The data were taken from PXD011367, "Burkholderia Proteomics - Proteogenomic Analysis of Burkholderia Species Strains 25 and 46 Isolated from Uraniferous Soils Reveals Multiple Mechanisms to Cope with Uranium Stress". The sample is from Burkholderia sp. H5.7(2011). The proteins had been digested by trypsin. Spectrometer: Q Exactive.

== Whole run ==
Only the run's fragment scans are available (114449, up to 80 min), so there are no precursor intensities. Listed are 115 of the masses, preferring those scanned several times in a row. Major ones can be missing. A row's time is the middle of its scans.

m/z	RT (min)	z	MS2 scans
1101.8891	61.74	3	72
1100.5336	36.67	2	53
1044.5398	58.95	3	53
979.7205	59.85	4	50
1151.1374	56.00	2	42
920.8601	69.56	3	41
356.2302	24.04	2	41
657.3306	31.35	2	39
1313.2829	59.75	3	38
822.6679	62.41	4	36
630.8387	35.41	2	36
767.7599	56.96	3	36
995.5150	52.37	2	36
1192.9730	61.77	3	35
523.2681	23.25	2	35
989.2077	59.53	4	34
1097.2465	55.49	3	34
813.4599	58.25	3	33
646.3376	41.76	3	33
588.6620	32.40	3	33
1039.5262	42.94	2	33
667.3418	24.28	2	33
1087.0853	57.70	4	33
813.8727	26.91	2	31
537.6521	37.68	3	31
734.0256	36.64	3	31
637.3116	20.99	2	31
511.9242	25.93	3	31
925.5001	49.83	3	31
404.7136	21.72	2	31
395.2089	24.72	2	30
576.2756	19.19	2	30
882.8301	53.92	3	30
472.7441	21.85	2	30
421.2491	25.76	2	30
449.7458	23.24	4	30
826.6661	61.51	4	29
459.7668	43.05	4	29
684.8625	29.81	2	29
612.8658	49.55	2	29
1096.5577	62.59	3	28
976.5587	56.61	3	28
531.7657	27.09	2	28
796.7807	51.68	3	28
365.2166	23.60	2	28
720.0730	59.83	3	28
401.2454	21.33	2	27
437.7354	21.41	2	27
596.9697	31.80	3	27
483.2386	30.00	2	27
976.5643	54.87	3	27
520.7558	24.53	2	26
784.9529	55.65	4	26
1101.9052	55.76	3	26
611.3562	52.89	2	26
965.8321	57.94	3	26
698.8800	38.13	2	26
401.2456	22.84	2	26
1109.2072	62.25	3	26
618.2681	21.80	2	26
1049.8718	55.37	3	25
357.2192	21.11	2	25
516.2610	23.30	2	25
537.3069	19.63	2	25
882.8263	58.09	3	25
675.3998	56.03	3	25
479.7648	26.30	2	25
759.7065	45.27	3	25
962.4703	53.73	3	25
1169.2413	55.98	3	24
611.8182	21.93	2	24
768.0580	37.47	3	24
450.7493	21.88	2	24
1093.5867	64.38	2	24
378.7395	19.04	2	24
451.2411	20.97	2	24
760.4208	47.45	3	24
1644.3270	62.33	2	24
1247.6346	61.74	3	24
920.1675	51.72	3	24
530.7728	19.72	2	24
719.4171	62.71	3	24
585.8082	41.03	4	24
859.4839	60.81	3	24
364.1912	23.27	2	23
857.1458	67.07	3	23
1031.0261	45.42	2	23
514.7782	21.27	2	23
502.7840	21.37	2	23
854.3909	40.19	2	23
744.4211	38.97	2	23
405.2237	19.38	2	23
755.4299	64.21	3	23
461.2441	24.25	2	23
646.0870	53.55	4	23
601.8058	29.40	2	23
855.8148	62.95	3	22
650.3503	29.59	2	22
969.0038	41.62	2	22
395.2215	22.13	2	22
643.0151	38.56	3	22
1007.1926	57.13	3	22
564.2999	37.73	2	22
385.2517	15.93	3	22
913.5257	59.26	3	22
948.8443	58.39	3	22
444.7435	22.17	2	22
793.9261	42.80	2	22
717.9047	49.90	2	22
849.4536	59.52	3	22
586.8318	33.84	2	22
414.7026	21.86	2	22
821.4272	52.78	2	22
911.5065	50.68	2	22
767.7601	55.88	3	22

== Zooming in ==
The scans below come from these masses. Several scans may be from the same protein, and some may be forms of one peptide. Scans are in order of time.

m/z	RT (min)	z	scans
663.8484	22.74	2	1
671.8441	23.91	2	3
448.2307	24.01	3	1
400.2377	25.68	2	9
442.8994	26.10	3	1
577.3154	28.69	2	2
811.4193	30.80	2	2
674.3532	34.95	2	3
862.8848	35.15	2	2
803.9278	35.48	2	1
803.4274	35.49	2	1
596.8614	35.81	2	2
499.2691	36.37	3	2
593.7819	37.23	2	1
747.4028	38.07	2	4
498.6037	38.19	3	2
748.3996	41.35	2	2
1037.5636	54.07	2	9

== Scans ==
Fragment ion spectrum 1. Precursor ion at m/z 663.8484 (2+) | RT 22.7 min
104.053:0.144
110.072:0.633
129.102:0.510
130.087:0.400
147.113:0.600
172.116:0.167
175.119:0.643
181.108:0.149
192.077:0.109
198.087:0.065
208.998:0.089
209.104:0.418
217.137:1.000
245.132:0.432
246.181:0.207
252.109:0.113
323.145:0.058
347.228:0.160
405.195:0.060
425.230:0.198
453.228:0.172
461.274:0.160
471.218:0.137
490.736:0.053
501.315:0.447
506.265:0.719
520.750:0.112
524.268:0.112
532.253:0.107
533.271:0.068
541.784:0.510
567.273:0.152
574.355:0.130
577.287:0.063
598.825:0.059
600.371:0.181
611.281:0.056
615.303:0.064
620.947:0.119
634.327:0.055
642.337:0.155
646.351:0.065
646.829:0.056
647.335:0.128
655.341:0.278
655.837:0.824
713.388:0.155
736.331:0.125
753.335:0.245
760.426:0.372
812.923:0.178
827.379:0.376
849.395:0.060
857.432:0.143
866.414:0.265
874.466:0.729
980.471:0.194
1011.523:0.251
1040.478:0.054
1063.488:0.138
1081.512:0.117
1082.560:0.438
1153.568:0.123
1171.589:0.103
Proposed sequence: MIAHNGEINTVK
Match confidence: 0.99
Source protein: Glutamate synthase [NADPH] large chain (WL73_08380, A0A107E9S3, Burkholderia ubonensis)
Annotation:
mz,ion
217.137,a(2)
874.466,y(8)
506.265,y(9)(2+)
110.072,H immonium
147.113,y(1)
129.102,y(1)-H2O
541.784,y(10)(2+)
1082.560,y(10)
245.132,b(2)
209.104,internal AH
130.087,y(1)-NH3
760.426,y(7)
655.341,precursor-NH3(2+)
866.414,b(8)
1011.523,y(9)
753.335,b(7)
246.181,y(2)
425.230,a(4)
980.471,b(9)
453.228,b(4)
347.228,y(3)
461.274,y(4)
567.273,b(5)
181.108,internal AH-CO
104.053,M immonium
857.432,y(8)-NH3
574.355,y(5)
1081.512,b(10)
252.109,internal HN
532.253,b(10)-H2O(2+)
533.271,y(10)-NH3(2+)
849.395,b(8)-NH3
323.145,internal AHN
490.736,b(9)(2+)

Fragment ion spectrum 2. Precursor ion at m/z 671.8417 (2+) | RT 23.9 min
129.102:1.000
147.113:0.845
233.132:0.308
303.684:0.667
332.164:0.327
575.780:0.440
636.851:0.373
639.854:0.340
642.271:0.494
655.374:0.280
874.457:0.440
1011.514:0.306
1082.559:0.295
Relative to scan 1, the neutral mass is about 15.99 Da heavier. Shared peaks include that scan's y(1), y(8), y(9) and y(10).
Proposed sequence: M[+15.9949]IAHNGEINTVK
Match confidence: 0.90
Source protein: Glutamate synthase [NADPH] large chain (WL73_08380, A0A107E9S3, Burkholderia ubonensis)
Annotation:
mz,ion
129.102,y(1)-H2O
147.113,y(1)
874.457,y(8)
332.164,b(3)
233.132,a(2)
1011.514,y(9)
1082.559,y(10)

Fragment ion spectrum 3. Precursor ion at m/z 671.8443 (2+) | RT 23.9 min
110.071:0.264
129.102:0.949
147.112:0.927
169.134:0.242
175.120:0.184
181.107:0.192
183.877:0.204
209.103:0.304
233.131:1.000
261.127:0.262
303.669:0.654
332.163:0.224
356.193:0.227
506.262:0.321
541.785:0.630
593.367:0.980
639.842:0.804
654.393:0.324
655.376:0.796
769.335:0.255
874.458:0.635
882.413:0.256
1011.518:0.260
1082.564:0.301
The same precursor as scan 2 and at about the same time. Shared peaks include scan 2's b(3), y(1), y(8), y(9) and y(10).
Proposed sequence: M[+15.9949]IAHNGEINTVK
Match confidence: 0.99
Source protein: Glutamate synthase [NADPH] large chain (WL73_08380, A0A107E9S3, Burkholderia ubonensis)
Annotation:
mz,ion
233.131,a(2)
129.102,y(1)-H2O
147.112,y(1)
639.842,precursor-CH4SO(2+)
874.458,y(8)
541.785,y(10)(2+)
506.262,y(9)(2+)
209.103,internal AH
1082.564,y(10)
110.071,H immonium
261.127,b(2)
1011.518,y(9)
882.413,b(8)
769.335,b(7)
332.163,b(3)
181.107,internal AH-CO

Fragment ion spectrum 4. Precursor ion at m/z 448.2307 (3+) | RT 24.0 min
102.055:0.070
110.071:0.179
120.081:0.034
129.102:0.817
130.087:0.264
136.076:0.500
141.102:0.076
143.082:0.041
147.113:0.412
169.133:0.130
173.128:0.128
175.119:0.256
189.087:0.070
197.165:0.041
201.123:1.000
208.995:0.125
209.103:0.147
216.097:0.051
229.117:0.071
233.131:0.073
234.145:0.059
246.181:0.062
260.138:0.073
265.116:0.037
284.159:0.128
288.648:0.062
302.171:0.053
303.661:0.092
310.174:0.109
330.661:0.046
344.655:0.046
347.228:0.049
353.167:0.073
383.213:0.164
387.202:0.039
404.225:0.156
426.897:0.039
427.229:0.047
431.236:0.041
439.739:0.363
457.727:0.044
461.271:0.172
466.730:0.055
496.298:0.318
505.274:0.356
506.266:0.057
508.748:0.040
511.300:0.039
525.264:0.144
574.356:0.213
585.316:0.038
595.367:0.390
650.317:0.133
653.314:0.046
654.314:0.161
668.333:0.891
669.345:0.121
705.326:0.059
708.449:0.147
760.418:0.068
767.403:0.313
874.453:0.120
Same neutral mass as scan 3, at another charge and at about the same time. The peaks in common include that scan's y(1), y(8) and y(9)(2+).
Proposed sequence: M[+15.9949]IAHNGEINTVK
Match confidence: 0.99
Source protein: Glutamate synthase [NADPH] large chain (WL73_08380, A0A107E9S3, Burkholderia ubonensis)
Annotation:
mz,ion
129.102,y(1)-H2O
147.113,y(1)
130.087,y(1)-NH3
574.356,y(5)
110.071,H immonium
461.271,y(4)
874.453,y(8)
233.131,a(2)
102.055,E immonium
760.418,y(7)
246.181,y(2)
705.326,b(7)-CH4SO
506.266,y(9)(2+)
347.228,y(3)
427.229,precursor-CH4SO(3+) isotope
426.897,precursor-CH4SO(3+)

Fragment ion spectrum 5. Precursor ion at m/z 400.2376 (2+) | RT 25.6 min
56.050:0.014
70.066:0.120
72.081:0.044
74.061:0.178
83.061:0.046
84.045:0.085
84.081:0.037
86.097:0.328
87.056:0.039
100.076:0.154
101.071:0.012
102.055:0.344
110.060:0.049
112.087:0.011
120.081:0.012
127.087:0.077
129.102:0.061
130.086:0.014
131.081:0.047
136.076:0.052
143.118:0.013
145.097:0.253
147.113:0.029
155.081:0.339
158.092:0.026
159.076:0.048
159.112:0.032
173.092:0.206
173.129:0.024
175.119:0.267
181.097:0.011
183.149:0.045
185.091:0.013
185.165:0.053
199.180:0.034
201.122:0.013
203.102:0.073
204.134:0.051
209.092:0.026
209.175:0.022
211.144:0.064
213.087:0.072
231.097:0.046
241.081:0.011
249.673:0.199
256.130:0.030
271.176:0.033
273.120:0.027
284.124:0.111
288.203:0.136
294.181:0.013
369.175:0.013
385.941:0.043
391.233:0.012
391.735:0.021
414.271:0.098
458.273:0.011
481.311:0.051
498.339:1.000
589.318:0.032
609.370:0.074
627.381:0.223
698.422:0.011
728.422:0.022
Proposed sequence: ATEPLIR
Match confidence: 0.95
Source protein: Glutamate synthase [NADPH] large chain (WL73_08380, A0A107E9S3, Burkholderia ubonensis)
Annotation:
mz,ion
498.339,y(4)
102.055,E immonium
155.081,b(2)-H2O
86.097,L/I immonium
175.119,y(1)
145.097,a(2)
627.381,y(5)
173.092,b(2)
249.673,y(4)(2+)
74.061,T immonium
288.203,y(2)
70.066,P immonium
284.124,b(3)-H2O
84.045,E-H2O immonium
609.370,y(5)-H2O
203.102,internal TE-CO
213.087,internal TE-H2O
211.144,internal PL
481.311,y(4)-NH3
231.097,internal TE
183.149,internal PL-CO
271.176,y(2)-NH3
158.092,y(1)-NH3
728.422,y(6)
391.233,precursor-H2O(2+)
112.087,R-NH3 immonium

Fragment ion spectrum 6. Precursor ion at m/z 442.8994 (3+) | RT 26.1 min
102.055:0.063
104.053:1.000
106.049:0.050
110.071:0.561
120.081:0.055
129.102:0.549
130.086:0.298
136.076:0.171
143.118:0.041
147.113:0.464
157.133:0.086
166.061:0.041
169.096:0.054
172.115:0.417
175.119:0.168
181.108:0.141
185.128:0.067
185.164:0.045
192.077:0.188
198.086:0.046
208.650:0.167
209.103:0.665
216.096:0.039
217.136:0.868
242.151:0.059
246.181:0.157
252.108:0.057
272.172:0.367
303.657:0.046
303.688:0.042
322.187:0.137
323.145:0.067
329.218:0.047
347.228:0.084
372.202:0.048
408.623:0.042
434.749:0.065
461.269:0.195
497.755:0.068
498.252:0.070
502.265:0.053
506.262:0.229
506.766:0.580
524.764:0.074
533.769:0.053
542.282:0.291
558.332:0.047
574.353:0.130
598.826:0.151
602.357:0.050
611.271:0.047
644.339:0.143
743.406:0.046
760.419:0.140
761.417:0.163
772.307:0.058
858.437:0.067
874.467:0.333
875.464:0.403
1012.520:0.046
The same neutral mass as scan 1, at another charge, but 3 min later. Recurring here: scan 1's y(1), y(2), y(3), y(4), y(5), y(7), y(8) and y(9)(2+).
Proposed sequence: MIAHNGEINTVK
Match confidence: 0.99
Source protein: Glutamate synthase [NADPH] large chain (WL73_08380, A0A107E9S3, Burkholderia ubonensis)
Annotation:
mz,ion
104.053,M immonium
217.136,a(2)
209.103,internal AH
110.071,H immonium
129.102,y(1)-H2O
147.113,y(1)
874.467,y(8)
130.086,y(1)-NH3
506.262,y(9)(2+)
461.269,y(4)
246.181,y(2)
181.108,internal AH-CO
760.419,y(7)
322.187,internal IAH
574.353,y(5)
157.133,internal IA-CO
347.228,y(3)
498.252,y(9)-NH3(2+) isotope
497.755,y(9)-NH3(2+)
185.128,internal IA
323.145,internal AHN
102.055,E immonium
252.108,internal HN
372.202,y(7)-NH3(2+)
329.218,y(3)-H2O
198.086,internal NT-H2O
216.096,internal NT

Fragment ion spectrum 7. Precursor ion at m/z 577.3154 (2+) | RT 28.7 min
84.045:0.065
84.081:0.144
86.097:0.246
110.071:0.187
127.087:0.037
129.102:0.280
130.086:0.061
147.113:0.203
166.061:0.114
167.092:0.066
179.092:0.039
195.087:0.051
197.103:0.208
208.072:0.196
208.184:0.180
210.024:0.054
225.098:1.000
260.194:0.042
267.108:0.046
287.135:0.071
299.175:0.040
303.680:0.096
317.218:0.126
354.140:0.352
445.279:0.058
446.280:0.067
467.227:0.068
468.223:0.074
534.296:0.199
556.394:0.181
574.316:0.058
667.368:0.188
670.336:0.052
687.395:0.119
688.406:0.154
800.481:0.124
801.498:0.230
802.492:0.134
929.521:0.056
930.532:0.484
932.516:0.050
Proposed sequence: SHEIIEQGLK
Match confidence: 0.99
Source protein: Glutamate synthase [NADPH] large chain (WL73_08380, A0A107E9S3, Burkholderia ubonensis)
Annotation:
mz,ion
225.098,b(2)
354.140,b(3)
129.102,y(1)-H2O
86.097,L/I immonium
197.103,a(2)
147.113,y(1)
110.071,H immonium
84.081,K-NH3 immonium
317.218,y(3)
800.481,y(7)
687.395,y(6)
467.227,b(4)
84.045,E-H2O immonium
130.086,y(1)-NH3
574.316,y(5)
445.279,y(4)
929.521,y(8)
267.108,internal HE
260.194,y(2)

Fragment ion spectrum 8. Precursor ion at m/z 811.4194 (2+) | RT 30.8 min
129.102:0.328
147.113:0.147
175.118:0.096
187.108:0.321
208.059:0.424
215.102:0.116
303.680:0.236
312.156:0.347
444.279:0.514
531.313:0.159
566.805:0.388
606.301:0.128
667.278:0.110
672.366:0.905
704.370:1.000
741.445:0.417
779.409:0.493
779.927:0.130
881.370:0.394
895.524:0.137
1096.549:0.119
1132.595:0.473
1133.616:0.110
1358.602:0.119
Proposed sequence: DVPVDHAM[+15.9949]PISPTVK
Match confidence: 0.99
Source protein: Glutamate synthase [NADPH] large chain (WL73_08380, A0A107E9S3, Burkholderia ubonensis)
Annotation:
mz,ion
704.370,y(13)(2+)
672.366,y(13)-CH4SO(2+)
444.279,y(4)
779.409,precursor-CH4SO(2+)
741.445,y(7)
881.370,b(8)
312.156,b(3)
129.102,y(1)-H2O
187.108,a(2)
531.313,y(5)
147.113,y(1)
895.524,y(9)-CH4SO
606.301,y(11)(2+)
215.102,b(2)

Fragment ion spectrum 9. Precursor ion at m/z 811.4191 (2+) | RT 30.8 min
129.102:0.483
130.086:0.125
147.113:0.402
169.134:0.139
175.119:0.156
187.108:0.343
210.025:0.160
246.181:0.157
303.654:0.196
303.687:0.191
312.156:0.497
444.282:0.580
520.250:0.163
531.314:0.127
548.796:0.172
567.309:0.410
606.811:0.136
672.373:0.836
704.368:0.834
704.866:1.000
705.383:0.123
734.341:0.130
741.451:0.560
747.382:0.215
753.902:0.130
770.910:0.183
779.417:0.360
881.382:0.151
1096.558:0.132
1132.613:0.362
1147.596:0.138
The same precursor as scan 8 and at about the same time. Shared peaks include that scan's b(3), b(8), y(1), y(4), y(5), y(7) and y(13)(2+).
Proposed sequence: DVPVDHAM[+15.9949]PISPTVK
Match confidence: 0.99
Source protein: Glutamate synthase [NADPH] large chain (WL73_08380, A0A107E9S3, Burkholderia ubonensis)
Annotation:
mz,ion
704.866,y(13)(2+) isotope
672.373,y(13)-CH4SO(2+)
704.368,y(13)(2+)
444.282,y(4)
741.451,y(7)
312.156,b(3)
129.102,y(1)-H2O
147.113,y(1)
779.417,precursor-CH4SO(2+)
187.108,a(2)
548.796,y(10)(2+)
520.250,internal PVDHA
246.181,y(2)
881.382,b(8)
753.902,y(14)(2+)
734.341,b(7)
531.314,y(5)
130.086,y(1)-NH3

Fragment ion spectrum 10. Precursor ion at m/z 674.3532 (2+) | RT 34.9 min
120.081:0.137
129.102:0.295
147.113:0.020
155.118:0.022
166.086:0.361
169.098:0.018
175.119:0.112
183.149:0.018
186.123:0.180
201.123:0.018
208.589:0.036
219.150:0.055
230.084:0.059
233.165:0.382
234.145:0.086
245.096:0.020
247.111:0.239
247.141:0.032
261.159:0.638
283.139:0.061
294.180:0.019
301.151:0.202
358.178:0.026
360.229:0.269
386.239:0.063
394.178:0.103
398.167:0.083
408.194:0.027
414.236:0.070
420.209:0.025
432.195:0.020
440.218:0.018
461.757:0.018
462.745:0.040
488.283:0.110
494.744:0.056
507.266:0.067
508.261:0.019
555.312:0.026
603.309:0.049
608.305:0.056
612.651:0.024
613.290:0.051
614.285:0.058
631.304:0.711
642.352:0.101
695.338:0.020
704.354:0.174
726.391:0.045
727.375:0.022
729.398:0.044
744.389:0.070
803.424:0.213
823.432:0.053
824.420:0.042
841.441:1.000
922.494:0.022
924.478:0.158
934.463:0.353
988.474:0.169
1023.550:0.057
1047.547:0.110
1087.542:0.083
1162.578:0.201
Proposed sequence: GKDIMVTDALER
Match confidence: 0.99
Source protein: Glutamate synthase [NADPH] large chain (WL73_08380, A0A107E9S3, Burkholderia ubonensis)
Annotation:
mz,ion
934.463,y(8)
803.424,y(7)
301.151,b(3)
1162.578,y(10)
186.123,b(2)
704.354,y(6)
175.119,y(1)
1047.547,y(9)
488.283,y(4)
414.236,b(4)
386.239,a(4)
283.139,b(3)-H2O
603.309,y(5)
727.375,b(7)-H2O
169.098,b(2)-NH3

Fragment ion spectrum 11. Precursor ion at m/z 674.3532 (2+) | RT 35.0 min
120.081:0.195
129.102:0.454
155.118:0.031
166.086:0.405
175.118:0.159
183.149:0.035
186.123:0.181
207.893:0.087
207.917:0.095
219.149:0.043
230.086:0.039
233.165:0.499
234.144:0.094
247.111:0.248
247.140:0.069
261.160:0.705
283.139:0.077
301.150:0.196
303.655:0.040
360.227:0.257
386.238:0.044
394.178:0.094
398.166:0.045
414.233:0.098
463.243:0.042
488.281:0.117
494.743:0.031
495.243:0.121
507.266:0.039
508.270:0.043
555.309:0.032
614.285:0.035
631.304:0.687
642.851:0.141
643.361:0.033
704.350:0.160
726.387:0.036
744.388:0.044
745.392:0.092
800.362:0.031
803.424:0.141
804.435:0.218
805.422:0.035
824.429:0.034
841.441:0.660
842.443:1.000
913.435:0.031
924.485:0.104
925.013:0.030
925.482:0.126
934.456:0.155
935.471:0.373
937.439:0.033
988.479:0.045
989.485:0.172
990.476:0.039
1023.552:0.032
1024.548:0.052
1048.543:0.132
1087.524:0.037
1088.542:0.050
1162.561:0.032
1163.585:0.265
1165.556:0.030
Same precursor as scan 10 and at about the same time. Shared peaks include scan 10's b(2), b(3), b(4), y(1), y(4), y(6), y(7) and y(8).
Proposed sequence: GKDIMVTDALER
Match confidence: 0.90
Source protein: Glutamate synthase [NADPH] large chain (WL73_08380, A0A107E9S3, Burkholderia ubonensis)
Annotation:
mz,ion
301.150,b(3)
186.123,b(2)
704.350,y(6)
175.118,y(1)
934.456,y(8)
803.424,y(7)
488.281,y(4)
414.233,b(4)
745.392,b(7)
283.139,b(3)-H2O
386.238,a(4)
913.435,b(9)-H2O

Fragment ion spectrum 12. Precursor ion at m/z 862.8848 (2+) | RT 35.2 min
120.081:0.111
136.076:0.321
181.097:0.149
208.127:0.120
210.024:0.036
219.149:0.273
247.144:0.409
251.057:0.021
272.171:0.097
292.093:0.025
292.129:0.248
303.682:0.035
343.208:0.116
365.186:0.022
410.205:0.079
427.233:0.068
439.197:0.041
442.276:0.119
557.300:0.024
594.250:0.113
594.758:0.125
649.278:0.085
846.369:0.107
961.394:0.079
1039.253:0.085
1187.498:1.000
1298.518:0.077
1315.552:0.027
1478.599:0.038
Proposed sequence: VFYQPEDC[+57.0215]EDVAPR
Match confidence: 0.99
Source protein: a variant or close relative of Glutamate synthase [NADPH] large chain (WL73_08380, A0A107E9S3, Burkholderia ubonensis)
Annotation:
mz,ion
1187.498,y(10)
247.144,b(2)
136.076,Y immonium
219.149,a(2)
292.129,internal YQ
442.276,y(4)
343.208,y(3)
594.250,y(10)(2+)
120.081,F immonium
846.369,y(7)
272.171,y(2)
649.278,y(11)-H2O(2+)
961.394,y(8)
410.205,b(3)
1298.518,y(11)-NH3
439.197,internal FYQ
1478.599,y(12)
1315.552,y(11)
557.300,y(5)

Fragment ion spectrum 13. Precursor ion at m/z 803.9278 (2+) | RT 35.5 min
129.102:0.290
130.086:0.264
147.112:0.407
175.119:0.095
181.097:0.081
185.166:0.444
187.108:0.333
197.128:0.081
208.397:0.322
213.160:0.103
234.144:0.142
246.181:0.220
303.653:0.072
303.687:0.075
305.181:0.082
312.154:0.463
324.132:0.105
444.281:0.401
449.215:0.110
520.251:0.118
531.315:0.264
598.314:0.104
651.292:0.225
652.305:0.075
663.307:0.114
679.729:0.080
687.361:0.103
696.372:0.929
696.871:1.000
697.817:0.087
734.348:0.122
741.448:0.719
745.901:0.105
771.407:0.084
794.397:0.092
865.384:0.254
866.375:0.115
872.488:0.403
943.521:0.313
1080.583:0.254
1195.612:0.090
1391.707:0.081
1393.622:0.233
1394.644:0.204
Proposed sequence: DVPVDHAMPISPTVK with an M+1 precursor
Match confidence: 0.99
Source protein: Glutamate synthase [NADPH] large chain (WL73_08380, A0A107E9S3, Burkholderia ubonensis)
Annotation:
mz,ion
696.871,y(13)(2+) isotope
696.372,y(13)(2+)
741.448,y(7)
312.154,b(3)
147.112,y(1)
872.488,y(8)
444.281,y(4)
187.108,a(2)
943.521,y(9)
129.102,y(1)-H2O
130.086,y(1)-NH3
531.315,y(5)
865.384,b(8)
1080.583,y(10)
651.292,internal PVDHAM
246.181,y(2)
734.348,b(7)
520.251,internal PVDHA
663.307,b(6)
449.215,internal PVDH
745.901,y(14)(2+)
598.314,y(11)(2+)
687.361,y(13)-H2O(2+)
1195.612,y(11)
197.128,internal VP

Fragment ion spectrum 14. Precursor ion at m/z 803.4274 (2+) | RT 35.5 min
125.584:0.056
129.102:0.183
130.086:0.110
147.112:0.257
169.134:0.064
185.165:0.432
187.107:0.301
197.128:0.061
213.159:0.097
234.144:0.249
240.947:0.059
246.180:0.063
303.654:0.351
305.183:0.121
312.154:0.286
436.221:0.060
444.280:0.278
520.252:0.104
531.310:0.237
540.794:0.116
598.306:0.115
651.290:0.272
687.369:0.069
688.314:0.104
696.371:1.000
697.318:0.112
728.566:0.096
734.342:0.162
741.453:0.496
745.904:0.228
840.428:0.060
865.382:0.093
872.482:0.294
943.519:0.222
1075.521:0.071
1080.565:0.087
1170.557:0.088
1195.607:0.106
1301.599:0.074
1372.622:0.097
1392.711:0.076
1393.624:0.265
Relative to scan 9, this peptide measures about 15.98 Da lighter. Recurring here: scan 9's b(3), b(7), y(1), y(2), y(4), y(5) and y(7). Shifted by that mass, divided by the ion's charge: scan 9's b(8) to 865.382, y(10)(2+) to 540.794, y(13)(2+) to 696.371, y(14)(2+) to 745.904.
Proposed sequence: DVPVDHAMPISPTVK
Match confidence: 0.99
Source protein: Glutamate synthase [NADPH] large chain (WL73_08380, A0A107E9S3, Burkholderia ubonensis)
Annotation:
mz,ion
696.371,y(13)(2+)
741.453,y(7)
187.107,a(2)
872.482,y(8)
312.154,b(3)
444.280,y(4)
651.290,internal PVDHAM
147.112,y(1)
531.310,y(5)
745.904,y(14)(2+)
943.519,y(9)
129.102,y(1)-H2O
734.342,b(7)
540.794,y(10)(2+)
598.306,y(11)(2+)
130.086,y(1)-NH3
1195.607,y(11)
520.252,internal PVDHA
865.382,b(8)
1080.565,y(10)
1075.521,b(10)
687.369,y(13)-H2O(2+)
169.134,internal VP-CO
246.180,y(2)
197.128,internal VP

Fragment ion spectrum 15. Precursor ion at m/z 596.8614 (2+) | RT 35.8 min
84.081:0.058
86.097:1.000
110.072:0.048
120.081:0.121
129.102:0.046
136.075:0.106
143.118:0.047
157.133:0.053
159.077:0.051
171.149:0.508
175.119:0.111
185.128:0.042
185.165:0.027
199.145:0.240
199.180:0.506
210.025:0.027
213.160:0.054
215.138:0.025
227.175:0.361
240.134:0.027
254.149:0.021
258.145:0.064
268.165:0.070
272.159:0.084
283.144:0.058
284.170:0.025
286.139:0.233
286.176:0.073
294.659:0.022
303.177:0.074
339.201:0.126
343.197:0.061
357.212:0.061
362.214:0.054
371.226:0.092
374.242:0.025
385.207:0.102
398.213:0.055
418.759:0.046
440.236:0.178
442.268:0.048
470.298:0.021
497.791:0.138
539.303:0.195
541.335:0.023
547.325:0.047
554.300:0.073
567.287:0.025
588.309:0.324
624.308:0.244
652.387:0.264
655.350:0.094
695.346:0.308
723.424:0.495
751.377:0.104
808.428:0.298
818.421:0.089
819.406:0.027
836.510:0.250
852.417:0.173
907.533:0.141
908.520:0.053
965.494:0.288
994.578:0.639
Proposed sequence: VVSALALVHQR
Match confidence: 0.99
Source protein: Glutamate synthase [NADPH] large chain (WL73_08380, A0A107E9S3, Burkholderia ubonensis)
Annotation:
mz,ion
86.097,L/I immonium
994.578,y(9)
171.149,a(2)
723.424,y(6)
652.387,y(5)
836.510,y(7)
199.145,b(2)
539.303,y(4)
440.236,y(3)
497.791,y(9)(2+)
339.201,b(4)-H2O
175.119,y(1)
371.226,internal VSAL
272.159,internal SAL
303.177,y(2)
286.176,b(3)
268.165,b(3)-H2O
258.145,internal VSA
343.197,internal SALA
357.212,b(4)
213.160,internal LV
362.214,y(6)(2+)
157.133,internal AL-CO
159.077,internal SA
110.072,H immonium
547.325,y(10)(2+)
418.759,y(7)(2+)
185.128,internal AL
240.134,internal VSA-H2O
185.165,internal LV-CO
541.335,b(6)
254.149,internal SAL-H2O
470.298,b(5)
Apparently also in the isolation window: ILFYTGVNHK, charge 2, m/z 596.33; its peaks: b(2) 227.175, y(2) 284.170, b(3) 374.242, y(3) 398.213, y(5) 554.300, y(6) 655.350

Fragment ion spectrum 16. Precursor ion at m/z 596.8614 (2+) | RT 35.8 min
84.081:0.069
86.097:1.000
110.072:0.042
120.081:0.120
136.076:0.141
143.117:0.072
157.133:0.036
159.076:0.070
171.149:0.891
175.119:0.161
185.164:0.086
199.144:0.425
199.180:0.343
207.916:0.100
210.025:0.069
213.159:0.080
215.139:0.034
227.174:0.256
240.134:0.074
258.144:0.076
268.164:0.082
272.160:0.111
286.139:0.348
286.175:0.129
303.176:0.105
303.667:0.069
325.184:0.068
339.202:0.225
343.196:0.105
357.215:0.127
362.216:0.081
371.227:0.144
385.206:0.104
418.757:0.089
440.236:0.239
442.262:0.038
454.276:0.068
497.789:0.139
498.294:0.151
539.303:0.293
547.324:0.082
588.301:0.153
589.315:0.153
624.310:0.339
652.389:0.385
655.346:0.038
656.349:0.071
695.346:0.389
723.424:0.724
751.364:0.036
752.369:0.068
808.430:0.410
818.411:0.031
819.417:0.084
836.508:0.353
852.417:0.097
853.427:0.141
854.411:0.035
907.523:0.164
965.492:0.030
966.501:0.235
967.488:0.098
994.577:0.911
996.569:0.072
The same precursor as scan 15 and at about the same time. Shared peaks include that scan's y(5), y(6), y(6)(2+), y(7), y(7)(2+), y(9), y(9)(2+) and y(10)(2+).
Proposed sequence: VVSALALVHQR
Match confidence: 0.99
Source protein: Glutamate synthase [NADPH] large chain (WL73_08380, A0A107E9S3, Burkholderia ubonensis)
Annotation:
mz,ion
86.097,L/I immonium
994.577,y(9)
171.149,a(2)
723.424,y(6)
199.144,b(2)
652.389,y(5)
836.508,y(7)
539.303,y(4)
440.236,y(3)
339.202,b(4)-H2O
175.119,y(1)
371.227,internal VSAL
497.789,y(9)(2+)
286.175,b(3)
357.215,b(4)
272.160,internal SAL
303.176,y(2)
343.196,internal SALA
418.757,y(7)(2+)
185.164,internal LV-CO
268.164,b(3)-H2O
547.324,y(10)(2+)
362.216,y(6)(2+)
213.159,internal LV
258.144,internal VSA
240.134,internal VSA-H2O
159.076,internal SA
454.276,y(8)(2+)
110.072,H immonium
Apparently also in the isolation window: GDIVLAGTAYGR, charge 2, m/z 596.82; its peaks: b(3) 286.139, b(4) 385.206, b(5) 498.294, y(6) 624.310, y(7) 695.346, y(8) 808.430

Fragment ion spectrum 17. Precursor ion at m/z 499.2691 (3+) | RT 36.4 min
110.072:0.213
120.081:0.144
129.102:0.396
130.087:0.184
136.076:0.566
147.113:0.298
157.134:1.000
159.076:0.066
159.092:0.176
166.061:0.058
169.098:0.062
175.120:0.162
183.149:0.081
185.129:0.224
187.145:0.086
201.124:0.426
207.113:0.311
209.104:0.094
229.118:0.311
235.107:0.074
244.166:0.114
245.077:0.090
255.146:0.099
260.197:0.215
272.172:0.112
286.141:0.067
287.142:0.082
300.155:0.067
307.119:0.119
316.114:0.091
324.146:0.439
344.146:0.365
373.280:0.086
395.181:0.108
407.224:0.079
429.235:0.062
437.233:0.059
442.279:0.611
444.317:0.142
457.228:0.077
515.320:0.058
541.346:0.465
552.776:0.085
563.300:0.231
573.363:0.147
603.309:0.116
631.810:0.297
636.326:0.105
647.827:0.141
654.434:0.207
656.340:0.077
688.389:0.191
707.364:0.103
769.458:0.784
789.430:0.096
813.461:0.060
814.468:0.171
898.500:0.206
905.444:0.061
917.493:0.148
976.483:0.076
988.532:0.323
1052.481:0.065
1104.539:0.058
Proposed sequence: ALWHAGATDEALLK
Match confidence: 0.99
Source protein: a variant or close relative of Glutamate synthase [NADPH] large chain (WL73_08380, A0A107E9S3, Burkholderia ubonensis)
Annotation:
mz,ion
157.134,a(2)
129.102,y(1)-H2O
988.532,y(10)
147.113,y(1)
563.300,y(11)(2+)
185.129,b(2)
260.197,y(2)
110.072,H immonium
688.389,y(6)
130.087,y(1)-NH3
159.092,W immonium
917.493,y(9)
573.363,y(5)
444.317,y(4)
647.827,y(12)-NH3(2+)
395.181,internal WHA
636.326,b(6)
707.364,b(7)
789.430,y(7)
316.114,internal DEA
373.280,y(3)
187.145,y(3)(2+)
656.340,y(12)(2+)
1052.481,b(10)
437.233,internal LWH

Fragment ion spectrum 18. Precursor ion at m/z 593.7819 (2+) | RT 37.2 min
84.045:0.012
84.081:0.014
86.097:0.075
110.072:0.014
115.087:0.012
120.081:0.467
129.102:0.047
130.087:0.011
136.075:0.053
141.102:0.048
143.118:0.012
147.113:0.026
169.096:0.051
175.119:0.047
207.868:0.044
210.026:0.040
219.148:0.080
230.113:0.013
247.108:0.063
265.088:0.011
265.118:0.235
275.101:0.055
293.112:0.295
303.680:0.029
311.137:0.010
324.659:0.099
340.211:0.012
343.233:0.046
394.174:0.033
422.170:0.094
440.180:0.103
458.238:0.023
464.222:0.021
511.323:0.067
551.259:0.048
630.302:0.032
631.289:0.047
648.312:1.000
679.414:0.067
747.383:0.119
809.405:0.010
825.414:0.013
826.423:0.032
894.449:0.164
Proposed sequence: EYFVPSMSAR
Match confidence: 0.99
Source protein: Glutamate synthase [NADPH] large chain (WL73_08380, A0A107E9S3, Burkholderia ubonensis)
Annotation:
mz,ion
648.312,y(6)
120.081,F immonium
293.112,b(2)
265.118,a(2)
894.449,y(8)
747.383,y(7)
440.180,b(3)
324.659,y(6)(2+)
422.170,b(3)-H2O
275.101,b(2)-H2O
136.075,Y immonium
551.259,y(5)
175.119,y(1)
631.289,y(6)-NH3
630.302,y(6)-H2O
464.222,y(4)
84.045,E-H2O immonium
311.137,internal YF

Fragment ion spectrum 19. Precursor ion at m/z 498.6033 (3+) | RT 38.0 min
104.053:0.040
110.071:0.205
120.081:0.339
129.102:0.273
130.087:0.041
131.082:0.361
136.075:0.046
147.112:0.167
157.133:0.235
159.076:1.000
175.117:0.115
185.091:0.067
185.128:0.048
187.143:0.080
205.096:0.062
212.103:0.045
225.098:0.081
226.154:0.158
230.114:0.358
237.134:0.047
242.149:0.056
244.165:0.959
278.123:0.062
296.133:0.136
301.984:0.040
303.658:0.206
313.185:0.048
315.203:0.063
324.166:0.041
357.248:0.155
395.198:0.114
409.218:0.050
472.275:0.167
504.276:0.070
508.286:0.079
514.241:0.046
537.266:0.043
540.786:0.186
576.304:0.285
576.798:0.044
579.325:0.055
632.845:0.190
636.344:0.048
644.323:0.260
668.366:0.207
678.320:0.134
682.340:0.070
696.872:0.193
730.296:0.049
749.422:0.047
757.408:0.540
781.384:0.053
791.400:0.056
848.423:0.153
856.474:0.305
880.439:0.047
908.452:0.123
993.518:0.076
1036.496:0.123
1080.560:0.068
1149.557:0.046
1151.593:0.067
Proposed sequence: TGAIASHVLGDDLPK
Match confidence: 0.99
Source protein: Glutamate synthase [NADPH] large chain (WL73_08380, A0A107E9S3, Burkholderia ubonensis)
Annotation:
mz,ion
159.076,b(2)
244.165,y(2)
757.408,y(7)
131.082,a(2)
230.114,b(3)
856.474,y(8)
576.304,y(11)(2+)
129.102,y(1)-H2O
644.323,y(6)
157.133,internal AI-CO
668.366,y(13)(2+)
110.071,H immonium
696.872,y(14)(2+)
632.845,y(12)(2+)
540.786,y(10)(2+)
472.275,y(4)
147.112,y(1)
226.154,y(2)-H2O
357.248,y(3)
296.133,internal ASH
225.098,internal SH
1080.560,y(10)
1151.593,y(11)
278.123,internal ASH-H2O
242.149,internal GAI
409.218,internal IASH
185.128,internal AI
313.185,internal GAIA
237.134,internal HV
212.103,b(3)-H2O
324.166,internal SHV
130.087,y(1)-NH3

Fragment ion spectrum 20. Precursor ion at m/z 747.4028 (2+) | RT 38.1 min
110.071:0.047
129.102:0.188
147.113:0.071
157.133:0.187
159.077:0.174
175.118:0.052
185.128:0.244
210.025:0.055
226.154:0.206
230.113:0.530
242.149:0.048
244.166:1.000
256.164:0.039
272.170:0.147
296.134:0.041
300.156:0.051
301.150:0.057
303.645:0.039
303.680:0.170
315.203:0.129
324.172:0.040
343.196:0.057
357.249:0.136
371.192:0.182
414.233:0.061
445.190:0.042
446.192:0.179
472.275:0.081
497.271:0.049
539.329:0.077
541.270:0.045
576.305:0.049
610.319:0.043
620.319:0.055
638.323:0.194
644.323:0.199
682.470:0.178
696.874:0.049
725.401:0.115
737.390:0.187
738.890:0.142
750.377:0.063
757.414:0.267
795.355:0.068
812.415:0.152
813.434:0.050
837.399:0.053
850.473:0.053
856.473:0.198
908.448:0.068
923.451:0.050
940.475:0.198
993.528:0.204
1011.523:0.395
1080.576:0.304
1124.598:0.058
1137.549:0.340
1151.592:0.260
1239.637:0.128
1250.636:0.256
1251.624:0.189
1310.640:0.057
Same neutral mass as scan 19, in a different charge state and at about the same time. The peaks in common include that scan's y(4), y(6), y(7), y(8), y(10), y(11), y(11)(2+) and y(14)(2+).
Proposed sequence: TGAIASHVLGDDLPK
Match confidence: 0.99
Source protein: Glutamate synthase [NADPH] large chain (WL73_08380, A0A107E9S3, Burkholderia ubonensis)
Annotation:
mz,ion
244.166,y(2)
230.113,b(3)
1137.549,b(12)
1080.576,y(10)
757.414,y(7)
1151.592,y(11)
1250.636,b(13)
226.154,y(2)-H2O
993.528,y(9)
644.323,y(6)
856.473,y(8)
638.323,b(7)
129.102,y(1)-H2O
737.390,b(8)
159.077,b(2)
738.890,precursor-NH3(2+)
357.249,y(3)
315.203,a(4)
472.275,y(4)
147.113,y(1)
414.233,b(5)
343.196,b(4)
620.319,b(7)-H2O
850.473,b(9)
497.271,y(9)(2+)
576.305,y(11)(2+)
696.874,y(14)(2+)
242.149,internal GAI
110.071,H immonium
296.134,internal ASH
Apparently also in the isolation window: ALADIAQSGEGPLPR, charge 2, m/z 747.90; its peaks: y(1) 175.118, b(2) 185.128, b(3) 256.164, y(2) 272.170, b(4) 371.192, y(5) 539.329, y(10) 1011.523, y(11) 1124.598

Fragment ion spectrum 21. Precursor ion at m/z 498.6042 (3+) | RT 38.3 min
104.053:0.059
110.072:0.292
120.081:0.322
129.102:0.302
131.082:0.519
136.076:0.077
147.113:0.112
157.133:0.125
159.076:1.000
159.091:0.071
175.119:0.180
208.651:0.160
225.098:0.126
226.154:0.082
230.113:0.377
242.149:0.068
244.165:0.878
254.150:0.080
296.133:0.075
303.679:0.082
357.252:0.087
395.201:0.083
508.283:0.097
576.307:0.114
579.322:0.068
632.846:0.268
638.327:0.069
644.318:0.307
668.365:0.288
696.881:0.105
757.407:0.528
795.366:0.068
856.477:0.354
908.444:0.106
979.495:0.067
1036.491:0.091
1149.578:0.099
Same neutral mass as scan 20, in a different charge state and at about the same time. Shared peaks include scan 20's y(1), y(2), y(3), y(6), y(7), y(8), y(11)(2+) and y(14)(2+).
Proposed sequence: TGAIASHVLGDDLPK
Match confidence: 0.99
Source protein: Glutamate synthase [NADPH] large chain (WL73_08380, A0A107E9S3, Burkholderia ubonensis)
Annotation:
mz,ion
159.076,b(2)
244.165,y(2)
757.407,y(7)
131.082,a(2)
230.113,b(3)
856.477,y(8)
644.318,y(6)
129.102,y(1)-H2O
110.072,H immonium
668.365,y(13)(2+)
632.846,y(12)(2+)
225.098,internal SH
576.307,y(11)(2+)
147.113,y(1)
696.881,y(14)(2+)
357.252,y(3)
395.201,internal ASHV
226.154,y(2)-H2O
296.133,internal ASH
638.327,b(7)
242.149,internal GAI

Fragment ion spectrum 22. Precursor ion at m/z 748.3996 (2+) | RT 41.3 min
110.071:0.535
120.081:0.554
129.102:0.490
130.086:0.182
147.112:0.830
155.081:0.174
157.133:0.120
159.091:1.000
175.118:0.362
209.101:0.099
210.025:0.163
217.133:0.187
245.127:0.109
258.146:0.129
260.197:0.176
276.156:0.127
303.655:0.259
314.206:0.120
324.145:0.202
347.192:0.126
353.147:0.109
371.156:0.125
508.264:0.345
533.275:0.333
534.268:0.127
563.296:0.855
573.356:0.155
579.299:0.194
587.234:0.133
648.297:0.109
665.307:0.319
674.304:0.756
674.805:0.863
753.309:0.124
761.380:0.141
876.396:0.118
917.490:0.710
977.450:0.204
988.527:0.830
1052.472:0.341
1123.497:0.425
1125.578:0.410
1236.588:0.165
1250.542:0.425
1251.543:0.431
The same neutral mass as scan 17, in a different charge state, but 5 min later. The peaks in common include scan 17's b(10), y(1), y(2), y(5), y(9), y(10) and y(11)(2+).
Proposed sequence: ALWHAGATDEALLK
Match confidence: 0.99
Source protein: a variant or close relative of Glutamate synthase [NADPH] large chain (WL73_08380, A0A107E9S3, Burkholderia ubonensis)
Annotation:
mz,ion
159.091,W immonium
563.296,y(11)(2+)
147.112,y(1)
988.527,y(10)
917.490,y(9)
110.071,H immonium
129.102,y(1)-H2O
1123.497,b(11)
1125.578,y(11)
508.264,b(4)
1052.472,b(10)
324.145,internal WH
579.299,b(5)
130.086,y(1)-NH3
260.197,y(2)
1236.588,b(12)
573.356,y(5)
157.133,a(2)
209.101,internal HA
Apparently also in the isolation window: FPGSETDLDWAEK, charge 2, m/z 747.84; its peaks: b(2) 245.127, y(3) 347.192, y(5) 648.297, y(6) 761.380, y(8) 977.450, y(11) 1250.542

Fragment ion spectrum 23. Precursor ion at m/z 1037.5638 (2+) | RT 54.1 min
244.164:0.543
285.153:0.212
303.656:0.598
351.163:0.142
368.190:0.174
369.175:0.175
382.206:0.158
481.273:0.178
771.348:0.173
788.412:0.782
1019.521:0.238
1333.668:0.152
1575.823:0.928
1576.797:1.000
Proposed sequence: QGVTLPPAGEYGVGMIFLPK
Match confidence: 0.60
Source protein: Glutamate synthase [NADPH] large chain (WL73_08380, A0A107E9S3, Burkholderia ubonensis), if the peptide is right
Annotation:
mz,ion
1575.823,y(15)
788.412,y(15)(2+)
244.164,y(2)
285.153,b(3)
481.273,b(5)-H2O
369.175,b(4)-NH3
368.190,b(4)-H2O

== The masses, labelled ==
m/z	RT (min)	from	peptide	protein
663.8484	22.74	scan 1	MIAHNGEINTVK	Glutamate synthase [NADPH] large chain (A0A107E9S3)
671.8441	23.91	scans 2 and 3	M[+15.9949]IAHNGEINTVK	Glutamate synthase [NADPH] large chain (A0A107E9S3)
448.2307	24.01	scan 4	M[+15.9949]IAHNGEINTVK	Glutamate synthase [NADPH] large chain (A0A107E9S3)
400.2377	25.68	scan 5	ATEPLIR	Glutamate synthase [NADPH] large chain (A0A107E9S3)
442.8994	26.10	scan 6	MIAHNGEINTVK	Glutamate synthase [NADPH] large chain (A0A107E9S3)
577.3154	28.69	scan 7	SHEIIEQGLK	Glutamate synthase [NADPH] large chain (A0A107E9S3)
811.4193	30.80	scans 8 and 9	DVPVDHAM[+15.9949]PISPTVK	Glutamate synthase [NADPH] large chain (A0A107E9S3)
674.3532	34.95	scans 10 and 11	GKDIMVTDALER	Glutamate synthase [NADPH] large chain (A0A107E9S3)
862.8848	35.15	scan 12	VFYQPEDC[+57.0215]EDVAPR	a variant or close relative of Glutamate synthase [NADPH] large chain (A0A107E9S3)
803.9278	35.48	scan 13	DVPVDHAMPISPTVK with an M+1 precursor	Glutamate synthase [NADPH] large chain (A0A107E9S3)
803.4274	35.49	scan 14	DVPVDHAMPISPTVK	Glutamate synthase [NADPH] large chain (A0A107E9S3)
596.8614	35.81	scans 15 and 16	VVSALALVHQR	Glutamate synthase [NADPH] large chain (A0A107E9S3)
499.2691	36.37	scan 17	ALWHAGATDEALLK	a variant or close relative of Glutamate synthase [NADPH] large chain (A0A107E9S3)
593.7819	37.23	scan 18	EYFVPSMSAR	Glutamate synthase [NADPH] large chain (A0A107E9S3)
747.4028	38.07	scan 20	TGAIASHVLGDDLPK	Glutamate synthase [NADPH] large chain (A0A107E9S3)
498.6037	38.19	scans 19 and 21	TGAIASHVLGDDLPK	Glutamate synthase [NADPH] large chain (A0A107E9S3)
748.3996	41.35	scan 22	ALWHAGATDEALLK	a variant or close relative of Glutamate synthase [NADPH] large chain (A0A107E9S3)
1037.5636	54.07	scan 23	QGVTLPPAGEYGVGMIFLPK (uncertain)	Glutamate synthase [NADPH] large chain (A0A107E9S3), if the peptide is right

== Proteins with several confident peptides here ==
- Scans 1, 2, 3, 4, 5, 6, 7, 8, 9, 10, 11, 12, 13, 14, 15, 16, 17, 18, 19, 20, 21 and 22: 10 peptides of Glutamate synthase [NADPH] large chain (WL73_08380, A0A107E9S3, Burkholderia ubonensis) or of its close relatives. Scan 23 may belong here too.